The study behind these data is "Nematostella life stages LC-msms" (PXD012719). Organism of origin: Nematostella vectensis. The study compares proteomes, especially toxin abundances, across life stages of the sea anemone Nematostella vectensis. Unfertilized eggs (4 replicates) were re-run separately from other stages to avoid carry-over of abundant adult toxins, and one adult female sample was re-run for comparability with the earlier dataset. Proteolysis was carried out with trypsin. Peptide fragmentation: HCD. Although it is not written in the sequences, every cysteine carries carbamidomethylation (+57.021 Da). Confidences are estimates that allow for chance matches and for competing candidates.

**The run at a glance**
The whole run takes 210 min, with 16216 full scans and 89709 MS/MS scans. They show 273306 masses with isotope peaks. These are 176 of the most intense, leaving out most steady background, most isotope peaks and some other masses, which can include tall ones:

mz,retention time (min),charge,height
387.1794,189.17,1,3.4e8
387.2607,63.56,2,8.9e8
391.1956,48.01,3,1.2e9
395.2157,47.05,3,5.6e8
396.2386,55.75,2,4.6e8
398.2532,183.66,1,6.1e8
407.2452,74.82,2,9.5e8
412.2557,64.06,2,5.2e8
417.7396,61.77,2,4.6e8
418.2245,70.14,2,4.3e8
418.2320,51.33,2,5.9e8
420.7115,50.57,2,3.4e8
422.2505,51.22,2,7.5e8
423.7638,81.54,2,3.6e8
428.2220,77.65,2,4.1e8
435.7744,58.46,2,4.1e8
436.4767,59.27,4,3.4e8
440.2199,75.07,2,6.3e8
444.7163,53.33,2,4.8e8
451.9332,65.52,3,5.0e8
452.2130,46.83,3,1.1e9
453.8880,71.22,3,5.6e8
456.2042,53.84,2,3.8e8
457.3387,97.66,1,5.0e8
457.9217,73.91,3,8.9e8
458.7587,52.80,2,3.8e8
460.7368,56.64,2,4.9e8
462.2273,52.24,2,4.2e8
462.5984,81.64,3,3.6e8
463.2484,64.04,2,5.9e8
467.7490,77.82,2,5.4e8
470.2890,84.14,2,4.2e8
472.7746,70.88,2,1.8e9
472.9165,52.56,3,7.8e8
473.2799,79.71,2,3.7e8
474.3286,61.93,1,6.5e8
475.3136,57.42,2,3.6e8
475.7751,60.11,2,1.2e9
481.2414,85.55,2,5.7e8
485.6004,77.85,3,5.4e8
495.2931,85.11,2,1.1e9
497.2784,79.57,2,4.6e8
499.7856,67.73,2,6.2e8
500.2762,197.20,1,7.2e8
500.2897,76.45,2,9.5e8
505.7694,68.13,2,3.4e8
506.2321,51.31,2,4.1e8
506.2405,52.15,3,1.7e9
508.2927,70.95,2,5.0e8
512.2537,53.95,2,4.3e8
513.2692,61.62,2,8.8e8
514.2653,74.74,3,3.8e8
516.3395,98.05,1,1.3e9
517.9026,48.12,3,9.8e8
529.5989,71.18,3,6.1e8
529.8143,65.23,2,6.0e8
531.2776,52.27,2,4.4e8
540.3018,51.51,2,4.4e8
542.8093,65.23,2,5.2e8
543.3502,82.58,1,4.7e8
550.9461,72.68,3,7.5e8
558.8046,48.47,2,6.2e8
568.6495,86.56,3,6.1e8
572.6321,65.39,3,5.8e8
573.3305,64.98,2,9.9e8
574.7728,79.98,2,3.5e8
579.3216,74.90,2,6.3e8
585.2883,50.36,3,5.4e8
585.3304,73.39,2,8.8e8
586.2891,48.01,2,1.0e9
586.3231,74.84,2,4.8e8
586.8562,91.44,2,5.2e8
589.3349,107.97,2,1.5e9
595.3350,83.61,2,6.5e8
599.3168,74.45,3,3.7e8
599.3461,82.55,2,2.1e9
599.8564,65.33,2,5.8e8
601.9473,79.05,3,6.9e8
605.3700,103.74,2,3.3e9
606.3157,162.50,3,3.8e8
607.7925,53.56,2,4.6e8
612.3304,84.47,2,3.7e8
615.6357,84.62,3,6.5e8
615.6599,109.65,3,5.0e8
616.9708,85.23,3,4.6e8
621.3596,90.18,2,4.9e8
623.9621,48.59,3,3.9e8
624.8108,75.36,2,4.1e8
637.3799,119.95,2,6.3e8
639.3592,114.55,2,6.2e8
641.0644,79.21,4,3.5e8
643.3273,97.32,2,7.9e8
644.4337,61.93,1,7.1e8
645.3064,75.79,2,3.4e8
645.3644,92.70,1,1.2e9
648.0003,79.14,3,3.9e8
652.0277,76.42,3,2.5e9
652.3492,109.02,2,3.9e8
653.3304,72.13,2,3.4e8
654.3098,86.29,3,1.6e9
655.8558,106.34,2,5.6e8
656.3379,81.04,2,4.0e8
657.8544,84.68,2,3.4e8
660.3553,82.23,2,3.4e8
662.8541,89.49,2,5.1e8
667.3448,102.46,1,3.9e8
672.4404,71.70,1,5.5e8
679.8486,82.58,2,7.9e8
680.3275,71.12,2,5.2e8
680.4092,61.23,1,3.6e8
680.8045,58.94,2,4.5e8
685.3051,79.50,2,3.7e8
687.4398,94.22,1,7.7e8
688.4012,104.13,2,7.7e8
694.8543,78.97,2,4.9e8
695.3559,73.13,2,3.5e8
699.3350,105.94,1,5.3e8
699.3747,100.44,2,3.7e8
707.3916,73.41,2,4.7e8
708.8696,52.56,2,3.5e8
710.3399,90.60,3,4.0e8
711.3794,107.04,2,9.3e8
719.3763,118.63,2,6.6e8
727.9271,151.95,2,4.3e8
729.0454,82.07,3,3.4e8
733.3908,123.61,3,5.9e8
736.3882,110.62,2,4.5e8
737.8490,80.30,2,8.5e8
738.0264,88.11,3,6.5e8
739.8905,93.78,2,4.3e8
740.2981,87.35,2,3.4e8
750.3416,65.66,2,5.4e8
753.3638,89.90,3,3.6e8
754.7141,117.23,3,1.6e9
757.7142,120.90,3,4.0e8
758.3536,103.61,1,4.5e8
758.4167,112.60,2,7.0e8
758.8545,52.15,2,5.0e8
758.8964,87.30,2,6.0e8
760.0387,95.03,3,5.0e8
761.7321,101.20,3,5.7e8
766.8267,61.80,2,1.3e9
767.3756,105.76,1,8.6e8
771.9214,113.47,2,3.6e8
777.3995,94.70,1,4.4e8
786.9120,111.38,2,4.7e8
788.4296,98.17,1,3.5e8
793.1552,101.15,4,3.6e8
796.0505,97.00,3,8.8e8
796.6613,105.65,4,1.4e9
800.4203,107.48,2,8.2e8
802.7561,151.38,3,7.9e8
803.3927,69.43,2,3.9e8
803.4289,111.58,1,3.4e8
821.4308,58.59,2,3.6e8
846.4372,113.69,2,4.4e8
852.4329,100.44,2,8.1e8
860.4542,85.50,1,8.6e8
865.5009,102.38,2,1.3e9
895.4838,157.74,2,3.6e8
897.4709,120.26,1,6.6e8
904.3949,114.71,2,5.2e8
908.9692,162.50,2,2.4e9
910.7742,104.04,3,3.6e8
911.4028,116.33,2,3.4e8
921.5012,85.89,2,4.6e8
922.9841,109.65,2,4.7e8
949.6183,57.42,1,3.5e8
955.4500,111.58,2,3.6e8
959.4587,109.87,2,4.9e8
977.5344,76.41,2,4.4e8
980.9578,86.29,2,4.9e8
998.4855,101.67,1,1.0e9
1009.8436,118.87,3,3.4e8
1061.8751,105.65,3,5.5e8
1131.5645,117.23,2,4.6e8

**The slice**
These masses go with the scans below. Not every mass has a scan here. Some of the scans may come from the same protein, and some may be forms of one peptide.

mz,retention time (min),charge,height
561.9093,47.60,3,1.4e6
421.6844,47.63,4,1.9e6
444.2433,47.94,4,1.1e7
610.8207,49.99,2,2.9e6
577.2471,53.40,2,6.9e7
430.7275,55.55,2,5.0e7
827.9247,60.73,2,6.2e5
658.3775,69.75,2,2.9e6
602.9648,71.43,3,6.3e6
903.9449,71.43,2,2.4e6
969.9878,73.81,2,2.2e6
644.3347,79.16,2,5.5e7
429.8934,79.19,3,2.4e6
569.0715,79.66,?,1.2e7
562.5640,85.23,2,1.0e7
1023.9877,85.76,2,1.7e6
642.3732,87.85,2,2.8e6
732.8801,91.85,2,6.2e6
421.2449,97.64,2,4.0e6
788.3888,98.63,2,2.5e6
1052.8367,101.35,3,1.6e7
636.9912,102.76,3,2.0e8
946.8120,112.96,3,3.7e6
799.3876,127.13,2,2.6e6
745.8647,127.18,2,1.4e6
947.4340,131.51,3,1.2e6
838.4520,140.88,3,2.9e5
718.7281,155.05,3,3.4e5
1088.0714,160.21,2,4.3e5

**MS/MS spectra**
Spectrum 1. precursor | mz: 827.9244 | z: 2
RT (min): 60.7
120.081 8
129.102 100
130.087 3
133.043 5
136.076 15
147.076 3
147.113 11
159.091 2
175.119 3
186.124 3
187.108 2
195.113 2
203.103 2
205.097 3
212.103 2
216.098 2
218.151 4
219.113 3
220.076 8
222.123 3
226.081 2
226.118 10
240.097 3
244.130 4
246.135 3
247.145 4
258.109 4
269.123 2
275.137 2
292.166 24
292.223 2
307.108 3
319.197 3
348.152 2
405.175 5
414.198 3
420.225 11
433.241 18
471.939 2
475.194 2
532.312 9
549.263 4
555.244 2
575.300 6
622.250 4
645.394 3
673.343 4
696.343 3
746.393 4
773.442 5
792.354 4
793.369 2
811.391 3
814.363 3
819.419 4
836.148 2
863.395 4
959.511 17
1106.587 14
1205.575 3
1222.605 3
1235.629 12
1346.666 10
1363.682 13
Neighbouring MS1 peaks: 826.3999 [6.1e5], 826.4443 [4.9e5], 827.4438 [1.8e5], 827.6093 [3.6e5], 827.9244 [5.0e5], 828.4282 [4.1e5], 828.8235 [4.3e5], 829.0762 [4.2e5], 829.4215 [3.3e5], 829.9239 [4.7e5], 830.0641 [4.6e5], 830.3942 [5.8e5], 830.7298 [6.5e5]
Call: YKQEFGEQLLNSAK
Match confidence: very high, 99%
From: Uncharacterized protein (NEMVEDRAFT_v1g248659, A7T3E2)
Fragment ions:
* 129.102 = y1-H2O
* 292.166 = b2
* 959.511 = y9
* 136.076 = imm Y
* 1106.587 = y10
* 1363.682 = y12
* 1235.629 = y11
* 147.113 = y1
* 420.225 = b3
* 1346.666 = y12-NH3
* 532.312 = y5
* 120.081 = imm F
* 405.175 = int(QEF)
* 773.442 = y7
* 746.393 = y13++
* 819.419 = p-NH3++
* 218.151 = y2
* 258.109 = int(QE)
* 673.343 = y12-H2O++
* 549.263 = b4
* 696.343 = b5
* 205.097 = int(FG)
* 130.087 = y1-NH3
* 645.394 = y6
* 240.097 = int(QE-H2O)
* 275.137 = b2-NH3

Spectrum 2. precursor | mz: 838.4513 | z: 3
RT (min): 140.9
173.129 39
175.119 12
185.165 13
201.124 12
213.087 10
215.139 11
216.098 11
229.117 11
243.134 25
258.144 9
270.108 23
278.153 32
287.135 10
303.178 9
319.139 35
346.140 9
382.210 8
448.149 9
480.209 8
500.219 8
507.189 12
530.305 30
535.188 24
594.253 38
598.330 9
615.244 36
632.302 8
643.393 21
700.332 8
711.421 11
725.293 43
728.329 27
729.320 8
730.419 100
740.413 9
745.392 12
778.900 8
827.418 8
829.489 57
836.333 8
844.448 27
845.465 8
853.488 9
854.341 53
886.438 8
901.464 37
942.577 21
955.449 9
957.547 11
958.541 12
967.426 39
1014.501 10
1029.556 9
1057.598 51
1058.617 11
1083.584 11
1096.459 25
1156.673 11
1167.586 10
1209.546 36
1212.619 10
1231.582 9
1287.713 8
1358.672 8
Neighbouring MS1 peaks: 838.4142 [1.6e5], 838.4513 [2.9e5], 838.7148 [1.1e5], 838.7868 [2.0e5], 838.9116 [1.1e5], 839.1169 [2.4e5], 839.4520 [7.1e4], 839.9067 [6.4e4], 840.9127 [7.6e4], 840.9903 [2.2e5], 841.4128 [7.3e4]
Call: FVQEQLVLPDGMVDLVSLNIQR
Match confidence: very high, 99%
From: Uncharacterized protein (NEMVEDRAFT_v1g142064, A7T1P5)
Fragment ions:
* 730.419 = y6
* 829.489 = y7
* 1057.598 = y9
* 615.244 = int(PDGMVD)
* 530.305 = y4
* 844.448 = b7
* 270.108 = int(PDG)
* 643.393 = y5
* 942.577 = y8
* 175.119 = y1
* 745.392 = b6
* 957.547 = b8
* 1156.673 = y10
* 303.178 = y2
* 346.140 = int(MVD)
* 778.900 = y14++
* 500.219 = int(PDGMV)
* 1287.713 = y11
* 827.418 = b7-NH3
* 632.302 = b5

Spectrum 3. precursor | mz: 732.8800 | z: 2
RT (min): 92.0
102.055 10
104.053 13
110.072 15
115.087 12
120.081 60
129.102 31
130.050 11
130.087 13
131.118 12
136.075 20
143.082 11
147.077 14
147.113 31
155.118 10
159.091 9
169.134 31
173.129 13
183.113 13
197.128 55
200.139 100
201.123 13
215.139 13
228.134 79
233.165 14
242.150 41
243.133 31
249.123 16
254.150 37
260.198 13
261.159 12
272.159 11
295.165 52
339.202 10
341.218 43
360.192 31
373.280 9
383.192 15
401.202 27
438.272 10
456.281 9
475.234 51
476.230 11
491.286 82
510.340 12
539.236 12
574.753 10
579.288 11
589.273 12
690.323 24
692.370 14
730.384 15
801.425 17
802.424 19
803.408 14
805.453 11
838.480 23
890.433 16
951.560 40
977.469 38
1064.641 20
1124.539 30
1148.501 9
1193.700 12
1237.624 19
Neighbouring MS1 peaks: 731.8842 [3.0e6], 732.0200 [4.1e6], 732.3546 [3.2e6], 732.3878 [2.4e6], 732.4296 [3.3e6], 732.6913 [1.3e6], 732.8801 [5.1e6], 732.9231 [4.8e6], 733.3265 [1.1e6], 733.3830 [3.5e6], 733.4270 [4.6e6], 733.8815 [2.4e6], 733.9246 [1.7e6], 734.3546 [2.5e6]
Call: NILFSSITNPCAK
Match confidence: very high, 99%
From: Anaphylatoxin-like domain-containing protein (NEMVEDRAFT_v1g202815, A7RVN3)
Fragment ions:
* 200.139 = a2
* 228.134 = b2
* 120.081 = imm F
* 475.234 = y4
* 341.218 = b3
* 977.469 = y9
* 147.113 = y1
* 129.102 = y1-H2O
* 1124.539 = y10
* 690.323 = y6
* 1237.624 = y11
* 890.433 = y8
* 803.408 = y7
* 130.087 = y1-NH3
* 201.123 = y2-NH3
* 589.273 = y5

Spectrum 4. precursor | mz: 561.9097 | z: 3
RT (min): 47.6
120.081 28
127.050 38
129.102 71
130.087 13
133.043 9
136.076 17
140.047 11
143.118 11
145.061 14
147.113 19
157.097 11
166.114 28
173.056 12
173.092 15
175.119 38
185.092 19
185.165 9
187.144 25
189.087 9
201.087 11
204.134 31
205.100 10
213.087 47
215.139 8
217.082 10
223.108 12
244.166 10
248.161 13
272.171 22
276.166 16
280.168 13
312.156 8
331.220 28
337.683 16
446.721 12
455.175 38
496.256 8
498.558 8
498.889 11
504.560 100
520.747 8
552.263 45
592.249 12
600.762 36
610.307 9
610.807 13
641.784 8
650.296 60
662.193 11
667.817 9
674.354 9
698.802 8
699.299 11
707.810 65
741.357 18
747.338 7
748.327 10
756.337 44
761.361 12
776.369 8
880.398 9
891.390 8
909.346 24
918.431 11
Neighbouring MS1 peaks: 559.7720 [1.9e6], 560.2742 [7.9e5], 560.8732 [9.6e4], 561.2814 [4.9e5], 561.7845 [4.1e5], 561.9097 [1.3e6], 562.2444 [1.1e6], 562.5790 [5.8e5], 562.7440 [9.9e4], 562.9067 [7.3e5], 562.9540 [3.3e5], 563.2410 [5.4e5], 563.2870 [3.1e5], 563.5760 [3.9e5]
Call: GDPDVCNHDDLDRR
Match confidence: very high, 99%
From: Anaphylatoxin-like domain-containing protein (NEMVEDRAFT_v1g202815, A7RVN3)
Fragment ions:
* 504.560 = y12+++
* 707.810 = y11++
* 650.296 = y10++
* 756.337 = y12++
* 175.119 = y1
* 600.762 = y9++
* 166.114 = y2++
* 331.220 = y2
* 337.683 = y5++
* 145.061 = a2
* 280.168 = y4++
* 173.056 = b2
* 592.249 = y9-NH3++
* 699.299 = y11-NH3++
* 133.043 = imm C(cam)
* 674.354 = y5
* 641.784 = y10-NH3++
* 312.156 = int(PDV)
* 520.747 = y8++
* 698.802 = y11-H2O++
* 747.338 = y12-H2O++

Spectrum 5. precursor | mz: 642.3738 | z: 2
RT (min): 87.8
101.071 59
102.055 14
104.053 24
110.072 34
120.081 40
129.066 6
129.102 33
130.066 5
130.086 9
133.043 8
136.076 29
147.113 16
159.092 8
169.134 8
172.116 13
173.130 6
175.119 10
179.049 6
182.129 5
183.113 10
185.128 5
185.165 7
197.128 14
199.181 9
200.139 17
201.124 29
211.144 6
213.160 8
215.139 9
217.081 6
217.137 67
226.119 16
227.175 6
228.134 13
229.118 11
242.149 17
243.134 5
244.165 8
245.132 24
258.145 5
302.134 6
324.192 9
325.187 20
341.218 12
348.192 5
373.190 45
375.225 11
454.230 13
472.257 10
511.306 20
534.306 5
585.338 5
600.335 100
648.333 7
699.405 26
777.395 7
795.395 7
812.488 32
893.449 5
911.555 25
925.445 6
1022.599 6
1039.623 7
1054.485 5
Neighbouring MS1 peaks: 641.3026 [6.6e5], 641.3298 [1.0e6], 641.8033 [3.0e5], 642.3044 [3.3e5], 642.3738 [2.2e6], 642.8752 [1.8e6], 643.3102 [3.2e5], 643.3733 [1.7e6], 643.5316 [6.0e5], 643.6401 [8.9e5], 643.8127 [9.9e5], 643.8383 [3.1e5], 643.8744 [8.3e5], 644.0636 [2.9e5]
Call: MLQVLVPQVEK
Match confidence: very high, 99%
From: Protein HID1 (NEMVEDRAFT_v1g198576, A7RKV1)
Fragment ions:
* 600.335 = y5
* 217.137 = a2
* 101.071 = imm Q
* 373.190 = b3
* 129.102 = y1-H2O
* 812.488 = y7
* 201.124 = int(VE-CO)
* 699.405 = y6
* 911.555 = y8
* 245.132 = b2
* 104.053 = imm M
* 325.187 = int(VPQ)
* 511.306 = y9-H2O++
* 242.149 = int(LQ)
* 200.139 = int(QV-CO)
* 226.119 = int(PQ)
* 147.113 = y1
* 197.128 = int(VP)
* 102.055 = imm E
* 454.230 = int(PQVE)
* 228.134 = int(QV)
* 341.218 = int(LQV)
* 229.118 = int(VE)
* 375.225 = y3
* 472.257 = b4
* 130.086 = y1-NH3
* 169.134 = int(VP-CO)
* 213.160 = int(VL)
* 185.165 = int(VL-CO)
* 1039.623 = y9
* 585.338 = b5
* 258.145 = y2-H2O

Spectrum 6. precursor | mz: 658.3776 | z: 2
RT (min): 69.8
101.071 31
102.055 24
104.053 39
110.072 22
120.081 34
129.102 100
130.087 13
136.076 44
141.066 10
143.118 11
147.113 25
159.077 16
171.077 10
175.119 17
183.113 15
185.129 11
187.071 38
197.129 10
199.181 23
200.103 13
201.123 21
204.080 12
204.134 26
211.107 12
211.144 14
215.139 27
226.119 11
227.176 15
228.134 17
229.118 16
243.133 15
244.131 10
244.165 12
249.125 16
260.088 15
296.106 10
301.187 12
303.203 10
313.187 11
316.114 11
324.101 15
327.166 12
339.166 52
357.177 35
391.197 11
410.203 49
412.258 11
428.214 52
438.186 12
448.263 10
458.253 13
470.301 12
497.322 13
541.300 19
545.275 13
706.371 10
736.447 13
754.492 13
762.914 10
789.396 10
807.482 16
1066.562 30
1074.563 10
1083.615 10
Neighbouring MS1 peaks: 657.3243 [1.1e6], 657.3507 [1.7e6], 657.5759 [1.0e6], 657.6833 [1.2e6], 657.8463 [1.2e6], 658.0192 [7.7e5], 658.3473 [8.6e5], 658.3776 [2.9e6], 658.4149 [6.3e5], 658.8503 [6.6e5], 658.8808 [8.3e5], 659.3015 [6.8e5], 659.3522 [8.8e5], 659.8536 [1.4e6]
Call: KLEEELATVVGK
Match confidence: moderate, 70%
From: Uncharacterized protein (NEMVEDRAFT_v1g239437, A7RMS3), if the peptide is right
Fragment ions:
* 129.102 = y1-H2O
* 204.134 = y2
* 147.113 = y1
* 102.055 = imm E
* 130.087 = y1-NH3
* 1074.563 = y10
* 303.203 = y3

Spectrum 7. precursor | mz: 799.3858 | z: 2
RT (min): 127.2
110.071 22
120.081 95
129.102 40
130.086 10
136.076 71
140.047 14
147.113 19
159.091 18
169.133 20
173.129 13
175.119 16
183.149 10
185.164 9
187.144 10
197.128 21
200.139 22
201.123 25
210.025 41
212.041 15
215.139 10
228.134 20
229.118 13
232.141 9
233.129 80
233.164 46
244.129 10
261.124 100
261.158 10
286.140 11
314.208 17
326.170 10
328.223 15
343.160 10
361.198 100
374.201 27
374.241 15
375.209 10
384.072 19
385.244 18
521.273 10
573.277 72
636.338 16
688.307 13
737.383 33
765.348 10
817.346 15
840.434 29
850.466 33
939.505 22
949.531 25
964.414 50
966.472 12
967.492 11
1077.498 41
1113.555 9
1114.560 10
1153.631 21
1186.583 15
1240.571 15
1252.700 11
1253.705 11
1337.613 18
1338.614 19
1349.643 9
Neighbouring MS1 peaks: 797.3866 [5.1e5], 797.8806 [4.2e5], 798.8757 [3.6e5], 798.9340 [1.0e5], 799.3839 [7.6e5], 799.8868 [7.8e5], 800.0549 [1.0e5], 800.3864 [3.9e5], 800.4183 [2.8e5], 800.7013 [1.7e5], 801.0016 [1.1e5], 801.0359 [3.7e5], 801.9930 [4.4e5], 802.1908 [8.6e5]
Call: FIPYIFEDPDWR
Match confidence: very high, 99%
From: Protein HID1 (NEMVEDRAFT_v1g198576, A7RKV1)
Fragment ions:
* 361.198 = y2
* 120.081 = imm F
* 573.277 = y4
* 136.076 = imm Y
* 964.414 = y7
* 233.164 = a2
* 1077.498 = y8
* 1338.614 = y10 M+1
* 159.091 = imm W
* 1337.613 = y10
* 175.119 = y1
* 817.346 = y6
* 1240.571 = y9
* 688.307 = y5
* 765.348 = int(PYIFED)
* 261.158 = b2
* 521.273 = b4

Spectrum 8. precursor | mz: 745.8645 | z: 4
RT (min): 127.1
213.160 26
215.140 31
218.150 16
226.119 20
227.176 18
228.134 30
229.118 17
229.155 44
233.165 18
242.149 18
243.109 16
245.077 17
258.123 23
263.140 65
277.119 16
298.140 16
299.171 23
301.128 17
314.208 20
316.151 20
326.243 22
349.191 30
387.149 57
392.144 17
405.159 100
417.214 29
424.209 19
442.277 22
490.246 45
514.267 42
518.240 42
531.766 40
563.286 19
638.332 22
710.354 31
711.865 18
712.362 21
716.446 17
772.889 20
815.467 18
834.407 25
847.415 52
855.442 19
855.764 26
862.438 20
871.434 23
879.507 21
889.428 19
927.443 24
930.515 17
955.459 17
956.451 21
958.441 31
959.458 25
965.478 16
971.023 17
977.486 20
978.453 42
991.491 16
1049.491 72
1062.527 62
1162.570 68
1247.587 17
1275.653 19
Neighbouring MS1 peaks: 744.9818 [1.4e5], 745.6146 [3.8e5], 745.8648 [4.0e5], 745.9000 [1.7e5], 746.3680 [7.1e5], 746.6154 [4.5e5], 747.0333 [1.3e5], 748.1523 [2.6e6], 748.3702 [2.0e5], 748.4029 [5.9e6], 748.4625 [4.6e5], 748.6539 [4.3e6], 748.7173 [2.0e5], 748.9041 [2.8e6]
Call: LSDVDKDGQLNQDEFILAMHFVDMAK selected as M+1
Match confidence: high, 85%
From: Uncharacterized protein (NEMVEDRAFT_v1g239437, A7RMS3)
Fragment ions:
* 1049.491 = y9
* 1162.570 = y10
* 847.415 = y7
* 978.453 = y8
* 710.354 = y6
* 958.441 = b9
* 349.191 = y3
* 299.171 = int(GQL)
* 638.332 = y11++
* 712.362 = y12++ M+1
* 316.151 = b3
* 424.209 = y7++
* 1275.653 = y11
* 889.428 = y15-NH3++
* 563.286 = y5
* 711.865 = y12++
* 392.144 = int(DEF)
* 298.140 = b3-H2O
* 218.150 = y2

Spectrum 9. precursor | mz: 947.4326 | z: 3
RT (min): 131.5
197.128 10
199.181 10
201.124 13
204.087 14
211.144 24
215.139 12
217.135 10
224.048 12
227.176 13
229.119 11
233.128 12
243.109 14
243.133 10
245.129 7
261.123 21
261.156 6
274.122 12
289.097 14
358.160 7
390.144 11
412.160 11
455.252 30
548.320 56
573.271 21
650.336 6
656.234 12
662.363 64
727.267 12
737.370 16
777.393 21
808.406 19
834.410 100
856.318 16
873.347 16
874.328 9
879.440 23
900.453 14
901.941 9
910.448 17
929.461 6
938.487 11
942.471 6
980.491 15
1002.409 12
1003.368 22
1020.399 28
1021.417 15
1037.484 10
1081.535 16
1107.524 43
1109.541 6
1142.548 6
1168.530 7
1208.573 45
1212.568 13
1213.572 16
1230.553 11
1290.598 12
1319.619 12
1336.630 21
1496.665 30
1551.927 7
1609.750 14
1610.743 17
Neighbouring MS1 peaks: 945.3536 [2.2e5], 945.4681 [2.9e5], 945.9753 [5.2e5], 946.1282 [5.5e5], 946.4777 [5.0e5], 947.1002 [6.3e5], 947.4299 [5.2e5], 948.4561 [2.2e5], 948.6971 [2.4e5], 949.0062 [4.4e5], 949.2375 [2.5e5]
Call: QNWEDAEFPILCQTCLGDNPYIR selected as M+1
Match confidence: very high, 99%
From: Pre-mRNA-splicing factor RBM22 (NEMVEDRAFT_v1g914, A7SWC6)
Fragment ions:
* 834.410 = y7
* 662.363 = y5
* 548.320 = y4
* 1208.573 = y10
* 1107.524 = y9
* 1496.665 = y12
* 1020.399 = b8
* 211.144 = int(PI)
* 777.393 = y6
* 1336.630 = y11
* 261.123 = int(PY)
* 1610.743 = y13 M+1
* 910.448 = y15++
* 873.347 = b7
* 856.318 = b7-NH3
* 1609.750 = y13
* 289.097 = int(CQ)
* 243.109 = b2
* 227.176 = int(IL)
* 274.122 = int(LC)
* 727.267 = b6-NH3
* 1319.619 = y11-NH3
* 233.128 = int(PY-CO)
* 656.234 = b5-NH3
* 1230.553 = b10
* 412.160 = b3-NH3
* 390.144 = int(CQT)
* 217.135 = int(FP-CO)
* 199.181 = int(IL-CO)
* 901.941 = y15-NH3++
* 245.129 = int(FP)

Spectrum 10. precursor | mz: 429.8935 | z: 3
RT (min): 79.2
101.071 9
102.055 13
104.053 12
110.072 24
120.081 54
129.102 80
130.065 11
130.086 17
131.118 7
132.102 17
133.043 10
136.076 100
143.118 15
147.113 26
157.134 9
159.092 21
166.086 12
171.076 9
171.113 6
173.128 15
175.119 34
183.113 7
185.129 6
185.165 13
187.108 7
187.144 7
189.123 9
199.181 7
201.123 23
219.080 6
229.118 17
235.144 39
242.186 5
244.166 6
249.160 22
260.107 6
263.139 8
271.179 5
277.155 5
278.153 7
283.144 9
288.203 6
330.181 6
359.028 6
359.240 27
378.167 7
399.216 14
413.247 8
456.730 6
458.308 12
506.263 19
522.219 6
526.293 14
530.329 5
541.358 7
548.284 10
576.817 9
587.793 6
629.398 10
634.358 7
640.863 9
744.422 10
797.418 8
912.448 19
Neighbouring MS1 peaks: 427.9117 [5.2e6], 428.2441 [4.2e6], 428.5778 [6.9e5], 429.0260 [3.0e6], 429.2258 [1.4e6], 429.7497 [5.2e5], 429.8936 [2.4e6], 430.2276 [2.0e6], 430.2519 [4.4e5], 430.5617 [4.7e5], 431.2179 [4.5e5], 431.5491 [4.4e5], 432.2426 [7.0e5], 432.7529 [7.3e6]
Call: IYVDYKDIMK
Match confidence: very high, 99%
From: Pentaxin (NEMVEDRAFT_v1g140859, A7T0V7)
Fragment ions:
* 136.076 = imm Y
* 129.102 = y1-H2O
* 147.113 = y1
* 249.160 = a2
* 912.448 = y7
* 506.263 = y4
* 130.086 = y1-NH3
* 399.216 = y6++
* 104.053 = imm M
* 797.418 = y6
* 278.153 = y2
* 634.358 = y5
* 378.167 = int(YVD)
* 587.793 = y9++
* 456.730 = y7++
* 522.219 = int(DYKD)
* 277.155 = b2

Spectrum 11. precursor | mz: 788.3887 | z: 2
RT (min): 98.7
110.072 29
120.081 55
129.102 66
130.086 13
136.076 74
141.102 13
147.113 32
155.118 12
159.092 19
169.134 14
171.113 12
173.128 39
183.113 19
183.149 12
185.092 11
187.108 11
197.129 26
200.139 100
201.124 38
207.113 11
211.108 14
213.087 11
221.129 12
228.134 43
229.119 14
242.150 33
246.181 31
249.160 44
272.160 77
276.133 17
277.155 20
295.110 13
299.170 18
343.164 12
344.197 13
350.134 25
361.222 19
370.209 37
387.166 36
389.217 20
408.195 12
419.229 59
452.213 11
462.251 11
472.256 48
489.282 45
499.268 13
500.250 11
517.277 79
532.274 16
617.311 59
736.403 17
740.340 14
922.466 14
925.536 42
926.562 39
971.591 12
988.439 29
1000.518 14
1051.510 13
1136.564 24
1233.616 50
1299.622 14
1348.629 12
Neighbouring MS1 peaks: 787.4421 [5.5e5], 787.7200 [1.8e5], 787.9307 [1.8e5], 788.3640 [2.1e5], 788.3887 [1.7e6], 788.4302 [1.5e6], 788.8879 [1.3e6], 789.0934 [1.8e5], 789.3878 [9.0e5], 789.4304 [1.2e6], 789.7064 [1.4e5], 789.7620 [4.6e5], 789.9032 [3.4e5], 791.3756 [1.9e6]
Call: NIDPPIWYDTDVK
Match confidence: very high, 99%
From: Protein HID1 (NEMVEDRAFT_v1g198576, A7RKV1)
Fragment ions:
* 200.139 = a2
* 136.076 = imm Y
* 129.102 = y1-H2O
* 617.311 = y10++
* 1233.616 = y10
* 228.134 = b2
* 147.113 = y1
* 246.181 = y2
* 1136.564 = y9
* 159.092 = imm W
* 740.340 = y6
* 211.108 = b2-NH3
* 130.086 = y1-NH3
* 343.164 = b3
* 1348.629 = y11
* 462.251 = y4

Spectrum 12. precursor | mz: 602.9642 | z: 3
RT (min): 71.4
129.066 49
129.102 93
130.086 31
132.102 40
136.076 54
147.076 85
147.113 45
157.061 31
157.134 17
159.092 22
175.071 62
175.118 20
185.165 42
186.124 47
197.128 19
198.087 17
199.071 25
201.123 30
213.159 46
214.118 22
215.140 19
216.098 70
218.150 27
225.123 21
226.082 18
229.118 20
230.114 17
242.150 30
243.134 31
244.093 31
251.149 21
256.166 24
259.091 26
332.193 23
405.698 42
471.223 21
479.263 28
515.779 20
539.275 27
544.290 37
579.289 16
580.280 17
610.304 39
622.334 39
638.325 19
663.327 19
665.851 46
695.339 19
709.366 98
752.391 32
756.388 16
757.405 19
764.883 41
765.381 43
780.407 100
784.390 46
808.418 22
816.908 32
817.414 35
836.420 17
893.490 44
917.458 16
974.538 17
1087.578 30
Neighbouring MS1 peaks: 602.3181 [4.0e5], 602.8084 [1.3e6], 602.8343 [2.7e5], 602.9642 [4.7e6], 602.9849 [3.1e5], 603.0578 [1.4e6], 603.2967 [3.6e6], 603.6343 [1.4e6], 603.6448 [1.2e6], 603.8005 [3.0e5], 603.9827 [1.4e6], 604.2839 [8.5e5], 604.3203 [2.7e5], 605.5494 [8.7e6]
Call: SSSQSSGVGHLGIMFNAK
Match confidence: very high, 99%
From: 3-keto-disaccharide hydrolase domain-containing protein (NEMVEDRAFT_v1g246689, A7SQ30)
Fragment ions:
* 780.407 = y7
* 709.366 = y14++
* 129.102 = y1-H2O
* 147.076 = a2
* 216.098 = int(SQ)
* 175.071 = b2
* 665.851 = y13++
* 147.113 = y1
* 893.490 = y8
* 765.381 = y15-NH3++ M+1
* 764.883 = y15-NH3++
* 610.304 = y5
* 622.334 = y12++
* 544.290 = y10++
* 817.414 = y16++ M+1
* 816.908 = y16++
* 244.093 = b3-H2O
* 157.061 = b2-H2O
* 130.086 = y1-NH3
* 201.123 = y2-NH3
* 1087.578 = y10
* 479.263 = y4
* 218.150 = y2
* 332.193 = y3
* 214.118 = int(GVG)
* 251.149 = int(HL)
* 515.779 = y9++
* 198.087 = int(SQ-H2O)

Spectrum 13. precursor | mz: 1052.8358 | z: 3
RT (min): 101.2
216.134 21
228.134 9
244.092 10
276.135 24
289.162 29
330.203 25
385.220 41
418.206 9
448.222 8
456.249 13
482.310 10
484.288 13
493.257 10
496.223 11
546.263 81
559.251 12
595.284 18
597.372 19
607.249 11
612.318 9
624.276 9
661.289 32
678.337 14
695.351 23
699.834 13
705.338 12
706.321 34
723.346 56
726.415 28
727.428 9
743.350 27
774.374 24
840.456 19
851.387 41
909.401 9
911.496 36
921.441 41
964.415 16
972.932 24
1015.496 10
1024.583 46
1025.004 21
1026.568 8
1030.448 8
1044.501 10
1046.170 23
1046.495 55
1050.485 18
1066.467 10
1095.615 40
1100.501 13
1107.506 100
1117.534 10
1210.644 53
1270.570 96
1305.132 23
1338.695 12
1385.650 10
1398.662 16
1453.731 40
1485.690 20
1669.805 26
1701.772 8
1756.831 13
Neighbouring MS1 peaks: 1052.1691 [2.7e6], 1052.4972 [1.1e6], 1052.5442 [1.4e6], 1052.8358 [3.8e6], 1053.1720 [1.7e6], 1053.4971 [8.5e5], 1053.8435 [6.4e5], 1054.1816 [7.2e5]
Call: QGADEWTSIPTLADALGTDYM[+15.9949]EKAAERAK selected as M+2
Match confidence: very low, 35%
From: Uncharacterized protein (NEMVEDRAFT_v1g248659, A7T3E2), if the peptide is right
Fragment ions:
* 1046.495 = p-NH3+++
* 706.321 = y12-NH3++
* 743.350 = y13++
* 1669.805 = b16
* 1046.170 = p-H2O+++
* 1485.690 = b14

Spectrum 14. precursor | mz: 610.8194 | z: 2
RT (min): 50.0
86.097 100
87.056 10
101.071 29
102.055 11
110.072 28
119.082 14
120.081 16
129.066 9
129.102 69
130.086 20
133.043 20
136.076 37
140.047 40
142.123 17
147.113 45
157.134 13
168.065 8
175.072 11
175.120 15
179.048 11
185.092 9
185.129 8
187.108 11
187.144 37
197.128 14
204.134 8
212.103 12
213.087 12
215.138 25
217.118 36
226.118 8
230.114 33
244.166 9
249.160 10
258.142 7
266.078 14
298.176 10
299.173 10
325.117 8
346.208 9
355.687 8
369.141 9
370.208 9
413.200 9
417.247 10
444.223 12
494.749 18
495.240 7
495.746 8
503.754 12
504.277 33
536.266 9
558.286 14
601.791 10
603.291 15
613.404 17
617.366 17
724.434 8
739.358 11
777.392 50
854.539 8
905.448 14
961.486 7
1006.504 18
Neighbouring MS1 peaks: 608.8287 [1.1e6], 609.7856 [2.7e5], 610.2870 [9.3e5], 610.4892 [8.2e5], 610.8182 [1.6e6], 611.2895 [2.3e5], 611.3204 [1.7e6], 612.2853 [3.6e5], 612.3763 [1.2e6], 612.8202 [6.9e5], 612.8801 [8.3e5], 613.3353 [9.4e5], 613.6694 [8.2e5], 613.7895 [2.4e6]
Call: LTTQCISAAQK
Match confidence: very high, 99%
From: 3-keto-disaccharide hydrolase domain-containing protein (NEMVEDRAFT_v1g246689, A7SQ30)
Fragment ions:
* 86.097 = imm L/I
* 129.102 = y1-H2O
* 777.392 = y7
* 147.113 = y1
* 187.144 = a2
* 230.114 = int(TQ)
* 504.277 = y5
* 101.071 = imm Q
* 215.138 = b2
* 130.086 = y1-NH3
* 133.043 = imm C(cam)
* 1006.504 = y9
* 494.749 = y9-H2O++
* 617.366 = y6
* 197.128 = b2-H2O
* 905.448 = y8
* 503.754 = y9++
* 444.223 = y8-H2O++
* 212.103 = int(TQ-H2O)
* 417.247 = y4
* 298.176 = b3-H2O
* 346.208 = y3
* 495.746 = y9-NH3++ M+1
* 258.142 = y2-NH3
* 495.240 = y9-NH3++

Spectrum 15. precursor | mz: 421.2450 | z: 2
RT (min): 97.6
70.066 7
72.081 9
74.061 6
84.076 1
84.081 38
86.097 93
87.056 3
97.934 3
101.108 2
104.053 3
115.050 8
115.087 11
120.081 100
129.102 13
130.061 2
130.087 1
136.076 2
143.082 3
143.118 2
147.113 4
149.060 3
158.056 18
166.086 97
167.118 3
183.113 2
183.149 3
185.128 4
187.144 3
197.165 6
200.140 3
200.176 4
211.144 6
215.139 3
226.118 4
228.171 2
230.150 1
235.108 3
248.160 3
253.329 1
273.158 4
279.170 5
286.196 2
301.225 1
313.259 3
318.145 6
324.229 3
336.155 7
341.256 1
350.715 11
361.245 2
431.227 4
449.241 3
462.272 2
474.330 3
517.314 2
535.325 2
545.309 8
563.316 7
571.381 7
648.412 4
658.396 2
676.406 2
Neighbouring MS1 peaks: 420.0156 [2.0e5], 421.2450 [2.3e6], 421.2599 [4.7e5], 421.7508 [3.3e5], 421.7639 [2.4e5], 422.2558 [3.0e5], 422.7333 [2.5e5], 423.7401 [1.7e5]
Call: KVSFTLF
Match confidence: high, 85%
From: Uncharacterized protein (NEMVEDRAFT_v1g142064, A7T1P5)
Fragment ions:
* 120.081 = imm F
* 166.086 = y1
* 86.097 = imm L/I
* 84.081 = imm K-NH3
* 72.081 = imm V
* 545.309 = b5-H2O
* 563.316 = b5
* 336.155 = int(SFT)
* 318.145 = int(SFT-H2O)
* 211.144 = b2-NH3
* 74.061 = imm T
* 279.170 = y2
* 648.412 = a6
* 200.176 = a2
* 273.158 = b5-H2O++
* 449.241 = int(SFTL)
* 187.144 = int(TL-CO)
* 215.139 = int(TL)
* 235.108 = int(SF)
* 228.171 = b2
* 101.108 = a1
* 658.396 = b6-H2O
* 676.406 = b6
* 535.325 = a5
* 462.272 = b4

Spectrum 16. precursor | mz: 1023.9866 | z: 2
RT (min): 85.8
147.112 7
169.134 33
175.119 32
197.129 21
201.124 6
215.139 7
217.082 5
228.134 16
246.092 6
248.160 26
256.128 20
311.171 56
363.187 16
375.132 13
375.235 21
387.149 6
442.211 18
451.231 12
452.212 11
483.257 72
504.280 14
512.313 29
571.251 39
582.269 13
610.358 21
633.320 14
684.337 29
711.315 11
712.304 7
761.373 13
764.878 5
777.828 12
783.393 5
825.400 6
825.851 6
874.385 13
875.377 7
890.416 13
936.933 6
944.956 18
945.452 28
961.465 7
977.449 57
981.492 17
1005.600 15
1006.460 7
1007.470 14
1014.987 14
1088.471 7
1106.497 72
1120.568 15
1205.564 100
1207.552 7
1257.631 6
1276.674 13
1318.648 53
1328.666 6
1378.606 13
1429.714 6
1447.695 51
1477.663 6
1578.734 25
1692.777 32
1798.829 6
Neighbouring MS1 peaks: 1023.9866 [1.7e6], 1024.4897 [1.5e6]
Call: DTSTLAEAHGNAMASLIDTK selected as M+1
Match confidence: moderate, 75%
From: Uncharacterized protein (NEMVEDRAFT_v1g239437, A7RMS3), if the peptide is right
Fragment ions:
* 248.160 = y2
* 363.187 = y3
* 1120.568 = y11
* 1014.987 = p-NH3++
* 147.112 = y1
* 1257.631 = y12
* 387.149 = b4-H2O
* 1328.666 = y13
* 1798.829 = b18
* 764.878 = y15++
* 217.082 = b2

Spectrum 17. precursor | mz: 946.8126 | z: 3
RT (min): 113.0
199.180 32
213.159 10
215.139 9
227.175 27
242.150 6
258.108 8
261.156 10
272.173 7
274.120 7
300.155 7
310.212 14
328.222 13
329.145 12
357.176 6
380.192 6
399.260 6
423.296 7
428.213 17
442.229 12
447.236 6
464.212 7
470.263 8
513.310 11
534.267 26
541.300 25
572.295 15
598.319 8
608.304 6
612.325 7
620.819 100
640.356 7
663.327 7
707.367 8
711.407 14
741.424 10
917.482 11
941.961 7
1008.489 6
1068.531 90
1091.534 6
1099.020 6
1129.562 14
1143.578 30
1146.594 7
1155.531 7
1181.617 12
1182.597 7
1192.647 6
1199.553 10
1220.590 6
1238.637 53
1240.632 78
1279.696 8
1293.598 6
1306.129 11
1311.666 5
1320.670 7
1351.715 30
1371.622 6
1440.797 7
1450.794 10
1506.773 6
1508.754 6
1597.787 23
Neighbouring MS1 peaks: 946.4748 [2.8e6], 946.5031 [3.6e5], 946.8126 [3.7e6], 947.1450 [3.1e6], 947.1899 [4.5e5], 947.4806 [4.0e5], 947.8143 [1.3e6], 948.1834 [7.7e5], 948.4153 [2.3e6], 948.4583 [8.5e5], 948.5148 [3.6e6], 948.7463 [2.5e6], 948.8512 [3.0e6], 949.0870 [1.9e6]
Call: ILTLAEITEHASSCAPPEGNLVSWNK selected as M+1
Match confidence: high, 90%
From: Pentaxin (NEMVEDRAFT_v1g140859, A7T0V7)
Fragment ions:
* 620.819 = y11++
* 1240.632 = y11
* 199.180 = a2
* 1143.578 = y10
* 227.175 = b2
* 534.267 = y4
* 1597.787 = b15
* 572.295 = y10++
* 310.212 = b3-H2O
* 328.222 = b3
* 917.482 = y8
* 1306.129 = y24++
* 213.159 = int(LV)
* 261.156 = y2
* 215.139 = int(LT)
* 1279.696 = b12
* 423.296 = b4-H2O
* 640.356 = b12++
* 274.120 = int(SW)
* 399.260 = int(LTLA)
* 1508.754 = b14-H2O
* 1192.647 = b11
* 447.236 = y3
* 608.304 = int(PPEGNL)
* 1099.020 = y20++
* 1311.666 = y12

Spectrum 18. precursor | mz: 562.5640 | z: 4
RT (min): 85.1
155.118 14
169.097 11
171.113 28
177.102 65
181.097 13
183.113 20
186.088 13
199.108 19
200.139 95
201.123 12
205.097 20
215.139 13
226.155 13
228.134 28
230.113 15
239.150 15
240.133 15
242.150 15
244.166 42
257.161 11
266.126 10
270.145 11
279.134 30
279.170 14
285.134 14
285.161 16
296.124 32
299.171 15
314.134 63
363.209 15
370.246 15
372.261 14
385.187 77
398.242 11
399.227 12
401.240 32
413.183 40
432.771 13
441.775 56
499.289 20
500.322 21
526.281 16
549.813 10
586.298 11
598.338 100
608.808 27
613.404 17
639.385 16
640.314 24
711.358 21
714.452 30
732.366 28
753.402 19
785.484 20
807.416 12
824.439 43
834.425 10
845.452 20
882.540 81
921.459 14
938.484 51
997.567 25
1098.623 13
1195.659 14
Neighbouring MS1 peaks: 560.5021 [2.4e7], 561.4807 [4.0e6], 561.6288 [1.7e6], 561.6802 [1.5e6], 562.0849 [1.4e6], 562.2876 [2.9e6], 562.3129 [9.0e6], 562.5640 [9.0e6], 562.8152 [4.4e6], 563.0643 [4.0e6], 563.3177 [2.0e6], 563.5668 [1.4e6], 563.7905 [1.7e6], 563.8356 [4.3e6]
Call: NIFHQLANLPTDPATIQKPK selected as M+1
Match confidence: very high, 99%
From: Protein HID1 (NEMVEDRAFT_v1g198576, A7RKV1)
Fragment ions:
* 598.338 = y11++
* 200.139 = a2
* 882.540 = y8
* 314.134 = int(PTD)
* 441.775 = y8++
* 938.484 = b8
* 824.439 = b7
* 244.166 = y2
* 296.124 = int(PTD-H2O)
* 714.452 = y6
* 228.134 = b2
* 171.113 = int(PT-CO)
* 997.567 = y9
* 640.314 = b5
* 500.322 = y4
* 785.484 = y7
* 499.289 = y9++
* 199.108 = int(PT)
* 753.402 = b6
* 613.404 = y5
* 526.281 = b9++
* 639.385 = int(PATIQK)
* 370.246 = int(IQK)
* 242.150 = y4-NH3++
* 299.171 = int(LAN)
* 372.261 = y3
* 1195.659 = y11
* 921.459 = b8-NH3
* 285.134 = int(FH)
* 432.771 = y8-H2O++
* 226.155 = y2-H2O
* 181.097 = int(PT-H2O)
* 215.139 = int(TI)
* 1098.623 = y10
* 186.088 = int(AN)
* 807.416 = b7-NH3
* 399.227 = y11+++
* 169.097 = int(PA)
* 257.161 = int(QK)
* 270.145 = int(PAT)
* 549.813 = y10++
* 266.126 = int(HQ)

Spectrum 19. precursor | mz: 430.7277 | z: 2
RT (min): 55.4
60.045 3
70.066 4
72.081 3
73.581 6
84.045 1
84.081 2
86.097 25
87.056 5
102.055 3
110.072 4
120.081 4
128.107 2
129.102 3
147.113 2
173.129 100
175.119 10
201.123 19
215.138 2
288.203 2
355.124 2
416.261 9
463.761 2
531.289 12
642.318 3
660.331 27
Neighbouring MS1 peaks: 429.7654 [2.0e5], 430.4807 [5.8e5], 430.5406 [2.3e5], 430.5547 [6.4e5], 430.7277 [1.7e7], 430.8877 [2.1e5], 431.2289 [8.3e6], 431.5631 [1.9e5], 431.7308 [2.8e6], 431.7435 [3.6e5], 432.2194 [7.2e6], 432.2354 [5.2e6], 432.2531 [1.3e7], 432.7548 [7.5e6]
Call: VTEQDLR
Match confidence: low, 55%
From: Pre-mRNA-splicing factor RBM22 (NEMVEDRAFT_v1g914, A7SWC6), if the peptide is right
Fragment ions:
* 173.129 = a2
* 660.331 = y5
* 86.097 = imm L/I
* 201.123 = b2
* 531.289 = y4
* 175.119 = y1
* 642.318 = y5-H2O
* 72.081 = imm V
* 102.055 = imm E
* 288.203 = y2
* 84.045 = imm E-H2O

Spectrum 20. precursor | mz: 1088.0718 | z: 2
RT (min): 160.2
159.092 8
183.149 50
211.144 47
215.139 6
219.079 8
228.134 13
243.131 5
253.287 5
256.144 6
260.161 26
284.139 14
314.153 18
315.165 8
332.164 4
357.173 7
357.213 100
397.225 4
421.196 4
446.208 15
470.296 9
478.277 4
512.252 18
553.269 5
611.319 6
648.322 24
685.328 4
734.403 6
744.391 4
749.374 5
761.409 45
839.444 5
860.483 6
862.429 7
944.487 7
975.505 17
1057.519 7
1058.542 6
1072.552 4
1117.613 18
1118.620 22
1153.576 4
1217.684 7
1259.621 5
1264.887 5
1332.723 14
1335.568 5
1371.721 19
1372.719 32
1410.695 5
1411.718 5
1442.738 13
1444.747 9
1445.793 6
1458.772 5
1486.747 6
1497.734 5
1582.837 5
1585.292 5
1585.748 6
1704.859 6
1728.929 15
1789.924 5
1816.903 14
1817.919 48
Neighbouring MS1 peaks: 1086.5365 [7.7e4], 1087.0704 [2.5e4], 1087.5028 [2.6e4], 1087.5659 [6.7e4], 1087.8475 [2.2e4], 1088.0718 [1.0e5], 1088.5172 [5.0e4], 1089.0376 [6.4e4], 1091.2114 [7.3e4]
Call: MSLNPWLDVPWHNLLPLQ selected as M+2
Match confidence: high, 85%
From: Uncharacterized protein (NEMVEDRAFT_v1g142064, A7T1P5)
Fragment ions:
* 357.213 = y3
* 1817.919 = b15 M+1
* 761.409 = int(PWHNLL)
* 260.161 = y2
* 648.322 = int(PWHNL)
* 1118.620 = y9 M+1
* 512.252 = int(PWLD)
* 1117.613 = y9
* 314.153 = b3-H2O
* 446.208 = b4
* 1816.903 = b15
* 470.296 = y4
* 159.092 = imm W
* 219.079 = b2
* 315.165 = int(SLN)
* 611.319 = int(PWLDV)
* 243.131 = y2-NH3
* 332.164 = b3
* 1153.576 = b10
* 478.277 = int(HNLL)
* 397.225 = int(PWL)
* 421.196 = int(PWH)

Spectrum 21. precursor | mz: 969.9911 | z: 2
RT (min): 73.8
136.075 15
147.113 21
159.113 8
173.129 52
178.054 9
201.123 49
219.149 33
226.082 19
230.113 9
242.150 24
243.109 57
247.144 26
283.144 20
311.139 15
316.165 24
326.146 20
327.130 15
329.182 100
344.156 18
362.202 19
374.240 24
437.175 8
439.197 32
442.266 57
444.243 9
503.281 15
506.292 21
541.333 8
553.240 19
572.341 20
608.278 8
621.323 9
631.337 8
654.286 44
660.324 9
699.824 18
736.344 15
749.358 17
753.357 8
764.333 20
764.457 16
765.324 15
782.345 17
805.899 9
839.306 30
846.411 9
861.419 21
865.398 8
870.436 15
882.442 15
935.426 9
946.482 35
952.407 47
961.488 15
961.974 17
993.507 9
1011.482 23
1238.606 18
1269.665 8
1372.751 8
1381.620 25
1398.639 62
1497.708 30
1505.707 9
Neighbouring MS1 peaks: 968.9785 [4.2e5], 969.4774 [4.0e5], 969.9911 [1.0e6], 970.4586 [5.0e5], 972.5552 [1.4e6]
Call: SLQLVCNLENHQENIK
Match confidence: very high, 99%
From: EIPR1-like beta-propeller domain-containing protein (NEMVEDRAFT_v1g185644, A7S4Q6)
Fragment ions:
* 329.182 = b3
* 1398.639 = y11
* 442.266 = b4
* 173.129 = a2
* 201.123 = b2
* 1497.708 = y12
* 1381.620 = y11-NH3
* 242.150 = int(LQ)
* 374.240 = y3
* 1011.482 = y8
* 861.419 = y14-NH3++
* 147.113 = y1
* 699.824 = y11++
* 1238.606 = y10
* 749.358 = y12++
* 503.281 = y4
* 882.442 = y7
* 805.899 = y13++
* 631.337 = y5
* 541.333 = b5

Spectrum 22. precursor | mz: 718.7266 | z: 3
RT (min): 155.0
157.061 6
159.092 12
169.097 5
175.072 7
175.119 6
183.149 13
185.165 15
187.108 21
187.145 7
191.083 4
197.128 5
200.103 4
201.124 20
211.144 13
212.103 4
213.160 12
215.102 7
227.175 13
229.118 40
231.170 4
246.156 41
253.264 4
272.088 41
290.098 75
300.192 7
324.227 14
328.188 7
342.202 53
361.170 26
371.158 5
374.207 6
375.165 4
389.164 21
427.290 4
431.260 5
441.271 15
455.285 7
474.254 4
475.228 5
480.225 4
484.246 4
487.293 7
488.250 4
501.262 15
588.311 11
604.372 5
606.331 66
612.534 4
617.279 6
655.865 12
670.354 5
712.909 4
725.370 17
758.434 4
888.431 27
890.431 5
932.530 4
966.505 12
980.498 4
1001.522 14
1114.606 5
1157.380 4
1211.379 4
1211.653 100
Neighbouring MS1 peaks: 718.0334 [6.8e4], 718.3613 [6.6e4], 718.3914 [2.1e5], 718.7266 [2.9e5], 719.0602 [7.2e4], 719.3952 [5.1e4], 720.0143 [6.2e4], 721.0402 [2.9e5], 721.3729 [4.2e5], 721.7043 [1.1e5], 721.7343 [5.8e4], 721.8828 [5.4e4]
Call: SSDVLDILVPILYHLNDAR selected as M+1
Match confidence: very high, 99%
From: Protein HID1 (NEMVEDRAFT_v1g198576, A7RKV1)
Fragment ions:
* 1211.653 = y10
* 290.098 = b3
* 606.331 = y10++
* 342.202 = int(LDI)
* 246.156 = y2
* 272.088 = b3-H2O
* 229.118 = int(LD)
* 888.431 = y7
* 361.170 = a4
* 187.108 = int(DV-CO)
* 389.164 = b4
* 201.124 = int(LD-CO)
* 725.370 = y6
* 185.165 = int(VL-CO)
* 441.271 = int(VLDI)
* 501.262 = y8++
* 1001.522 = y8
* 324.227 = int(PIL)
* 227.175 = int(IL)
* 211.144 = int(PI)
* 183.149 = int(PI-CO)
* 655.865 = y11++
* 213.160 = int(VL)
* 588.311 = y5
* 487.293 = int(PILY)
* 455.285 = int(LDIL)
* 175.072 = b2
* 215.102 = int(DV)
* 328.188 = int(DVL)
* 175.119 = y1
* 617.279 = b6
* 157.061 = b2-H2O
* 197.128 = int(VP)
* 371.158 = b4-H2O
* 1114.606 = y9
* 475.228 = y4
* 932.530 = y16++
* 484.246 = b5-H2O

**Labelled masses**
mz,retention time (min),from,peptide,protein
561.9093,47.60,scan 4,GDPDVCNHDDLDRR,Anaphylatoxin-like domain-containing protein (A7RVN3)
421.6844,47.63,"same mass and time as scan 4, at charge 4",GDPDVCNHDDLDRR,Anaphylatoxin-like domain-containing protein (A7RVN3)
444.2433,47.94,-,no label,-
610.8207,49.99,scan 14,LTTQCISAAQK,3-keto-disaccharide hydrolase domain-containing protein (A7SQ30)
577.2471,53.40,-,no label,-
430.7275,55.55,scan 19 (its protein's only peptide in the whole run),VTEQDLR (uncertain),"Pre-mRNA-splicing factor RBM22 (A7SWC6), if the peptide is right (rests on one peptide)"
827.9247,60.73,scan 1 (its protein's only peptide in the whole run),YKQEFGEQLLNSAK,Uncharacterized protein (A7T3E2) (rests on one peptide)
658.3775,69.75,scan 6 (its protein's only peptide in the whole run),KLEEELATVVGK (uncertain),"Uncharacterized protein (A7RMS3), if the peptide is right (rests on one peptide)"
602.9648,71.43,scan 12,SSSQSSGVGHLGIMFNAK,3-keto-disaccharide hydrolase domain-containing protein (A7SQ30)
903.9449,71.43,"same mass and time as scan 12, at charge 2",SSSQSSGVGHLGIMFNAK,3-keto-disaccharide hydrolase domain-containing protein (A7SQ30)
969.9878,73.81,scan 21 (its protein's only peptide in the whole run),SLQLVCNLENHQENIK,EIPR1-like beta-propeller domain-containing protein (A7S4Q6) (rests on one peptide)
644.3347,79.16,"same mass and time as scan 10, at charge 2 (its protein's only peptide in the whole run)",IYVDYKDIMK,Pentaxin (A7T0V7) (rests on one peptide)
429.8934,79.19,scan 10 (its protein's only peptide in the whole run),IYVDYKDIMK,Pentaxin (A7T0V7) (rests on one peptide)
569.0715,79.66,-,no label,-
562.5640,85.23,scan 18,NIFHQLANLPTDPATIQKPK selected as M+1,Protein HID1 (A7RKV1)
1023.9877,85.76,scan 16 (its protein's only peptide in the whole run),DTSTLAEAHGNAMASLIDTK selected as M+1 (uncertain),"Uncharacterized protein (A7RMS3), if the peptide is right (rests on one peptide)"
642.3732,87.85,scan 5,MLQVLVPQVEK,Protein HID1 (A7RKV1)
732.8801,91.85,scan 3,NILFSSITNPCAK,Anaphylatoxin-like domain-containing protein (A7RVN3)
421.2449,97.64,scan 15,KVSFTLF,Uncharacterized protein (A7T1P5)
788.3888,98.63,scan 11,NIDPPIWYDTDVK,Protein HID1 (A7RKV1)
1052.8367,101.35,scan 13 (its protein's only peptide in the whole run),QGADEWTSIPTLADALGTDYM[+15.9949]EKAAERAK selected as M+2 (only a guess),"Uncharacterized protein (A7T3E2), if the peptide is right (rests on one peptide)"
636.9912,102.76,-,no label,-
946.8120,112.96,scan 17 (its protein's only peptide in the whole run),ILTLAEITEHASSCAPPEGNLVSWNK selected as M+1,Pentaxin (A7T0V7) (rests on one peptide)
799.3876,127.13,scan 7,FIPYIFEDPDWR,Protein HID1 (A7RKV1)
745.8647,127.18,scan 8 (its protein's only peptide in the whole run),LSDVDKDGQLNQDEFILAMHFVDMAK selected as M+1,Uncharacterized protein (A7RMS3) (rests on one peptide)
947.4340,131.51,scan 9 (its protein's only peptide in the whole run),QNWEDAEFPILCQTCLGDNPYIR selected as M+1,Pre-mRNA-splicing factor RBM22 (A7SWC6) (rests on one peptide)
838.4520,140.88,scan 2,FVQEQLVLPDGMVDLVSLNIQR,Uncharacterized protein (A7T1P5)
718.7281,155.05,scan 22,SSDVLDILVPILYHLNDAR selected as M+1,Protein HID1 (A7RKV1)
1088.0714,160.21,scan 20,MSLNPWLDVPWHNLLPLQ selected as M+2,Uncharacterized protein (A7T1P5)

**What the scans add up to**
- Scans 2, 15 and 20: 3 peptides of Uncharacterized protein (NEMVEDRAFT_v1g142064, A7T1P5). These scans cover residues 55-61, 381-402 and 549-566 of its 566 residues.
- Scans 3 and 4: 2 peptides of Anaphylatoxin-like domain-containing protein (NEMVEDRAFT_v1g202815, A7RVN3). These scans cover residues 43-56 and 110-122 of its 277 residues.
- Scans 5, 7, 11, 18 and 22: 5 peptides of Protein HID1 (NEMVEDRAFT_v1g198576, A7RKV1). These scans cover residues 81-92, 352-370, 519-538, 608-618 and 677-689 of its 696 residues.
- Scans 10 and 17: 2 peptides of Pentaxin (NEMVEDRAFT_v1g140859, A7T0V7). These scans cover residues 26-35 and 86-111 of its 133 residues.
- Scans 12 and 14: 2 peptides of 3-keto-disaccharide hydrolase domain-containing protein (NEMVEDRAFT_v1g246689, A7SQ30). These scans cover residues 573-583 and 628-645 of its 748 residues.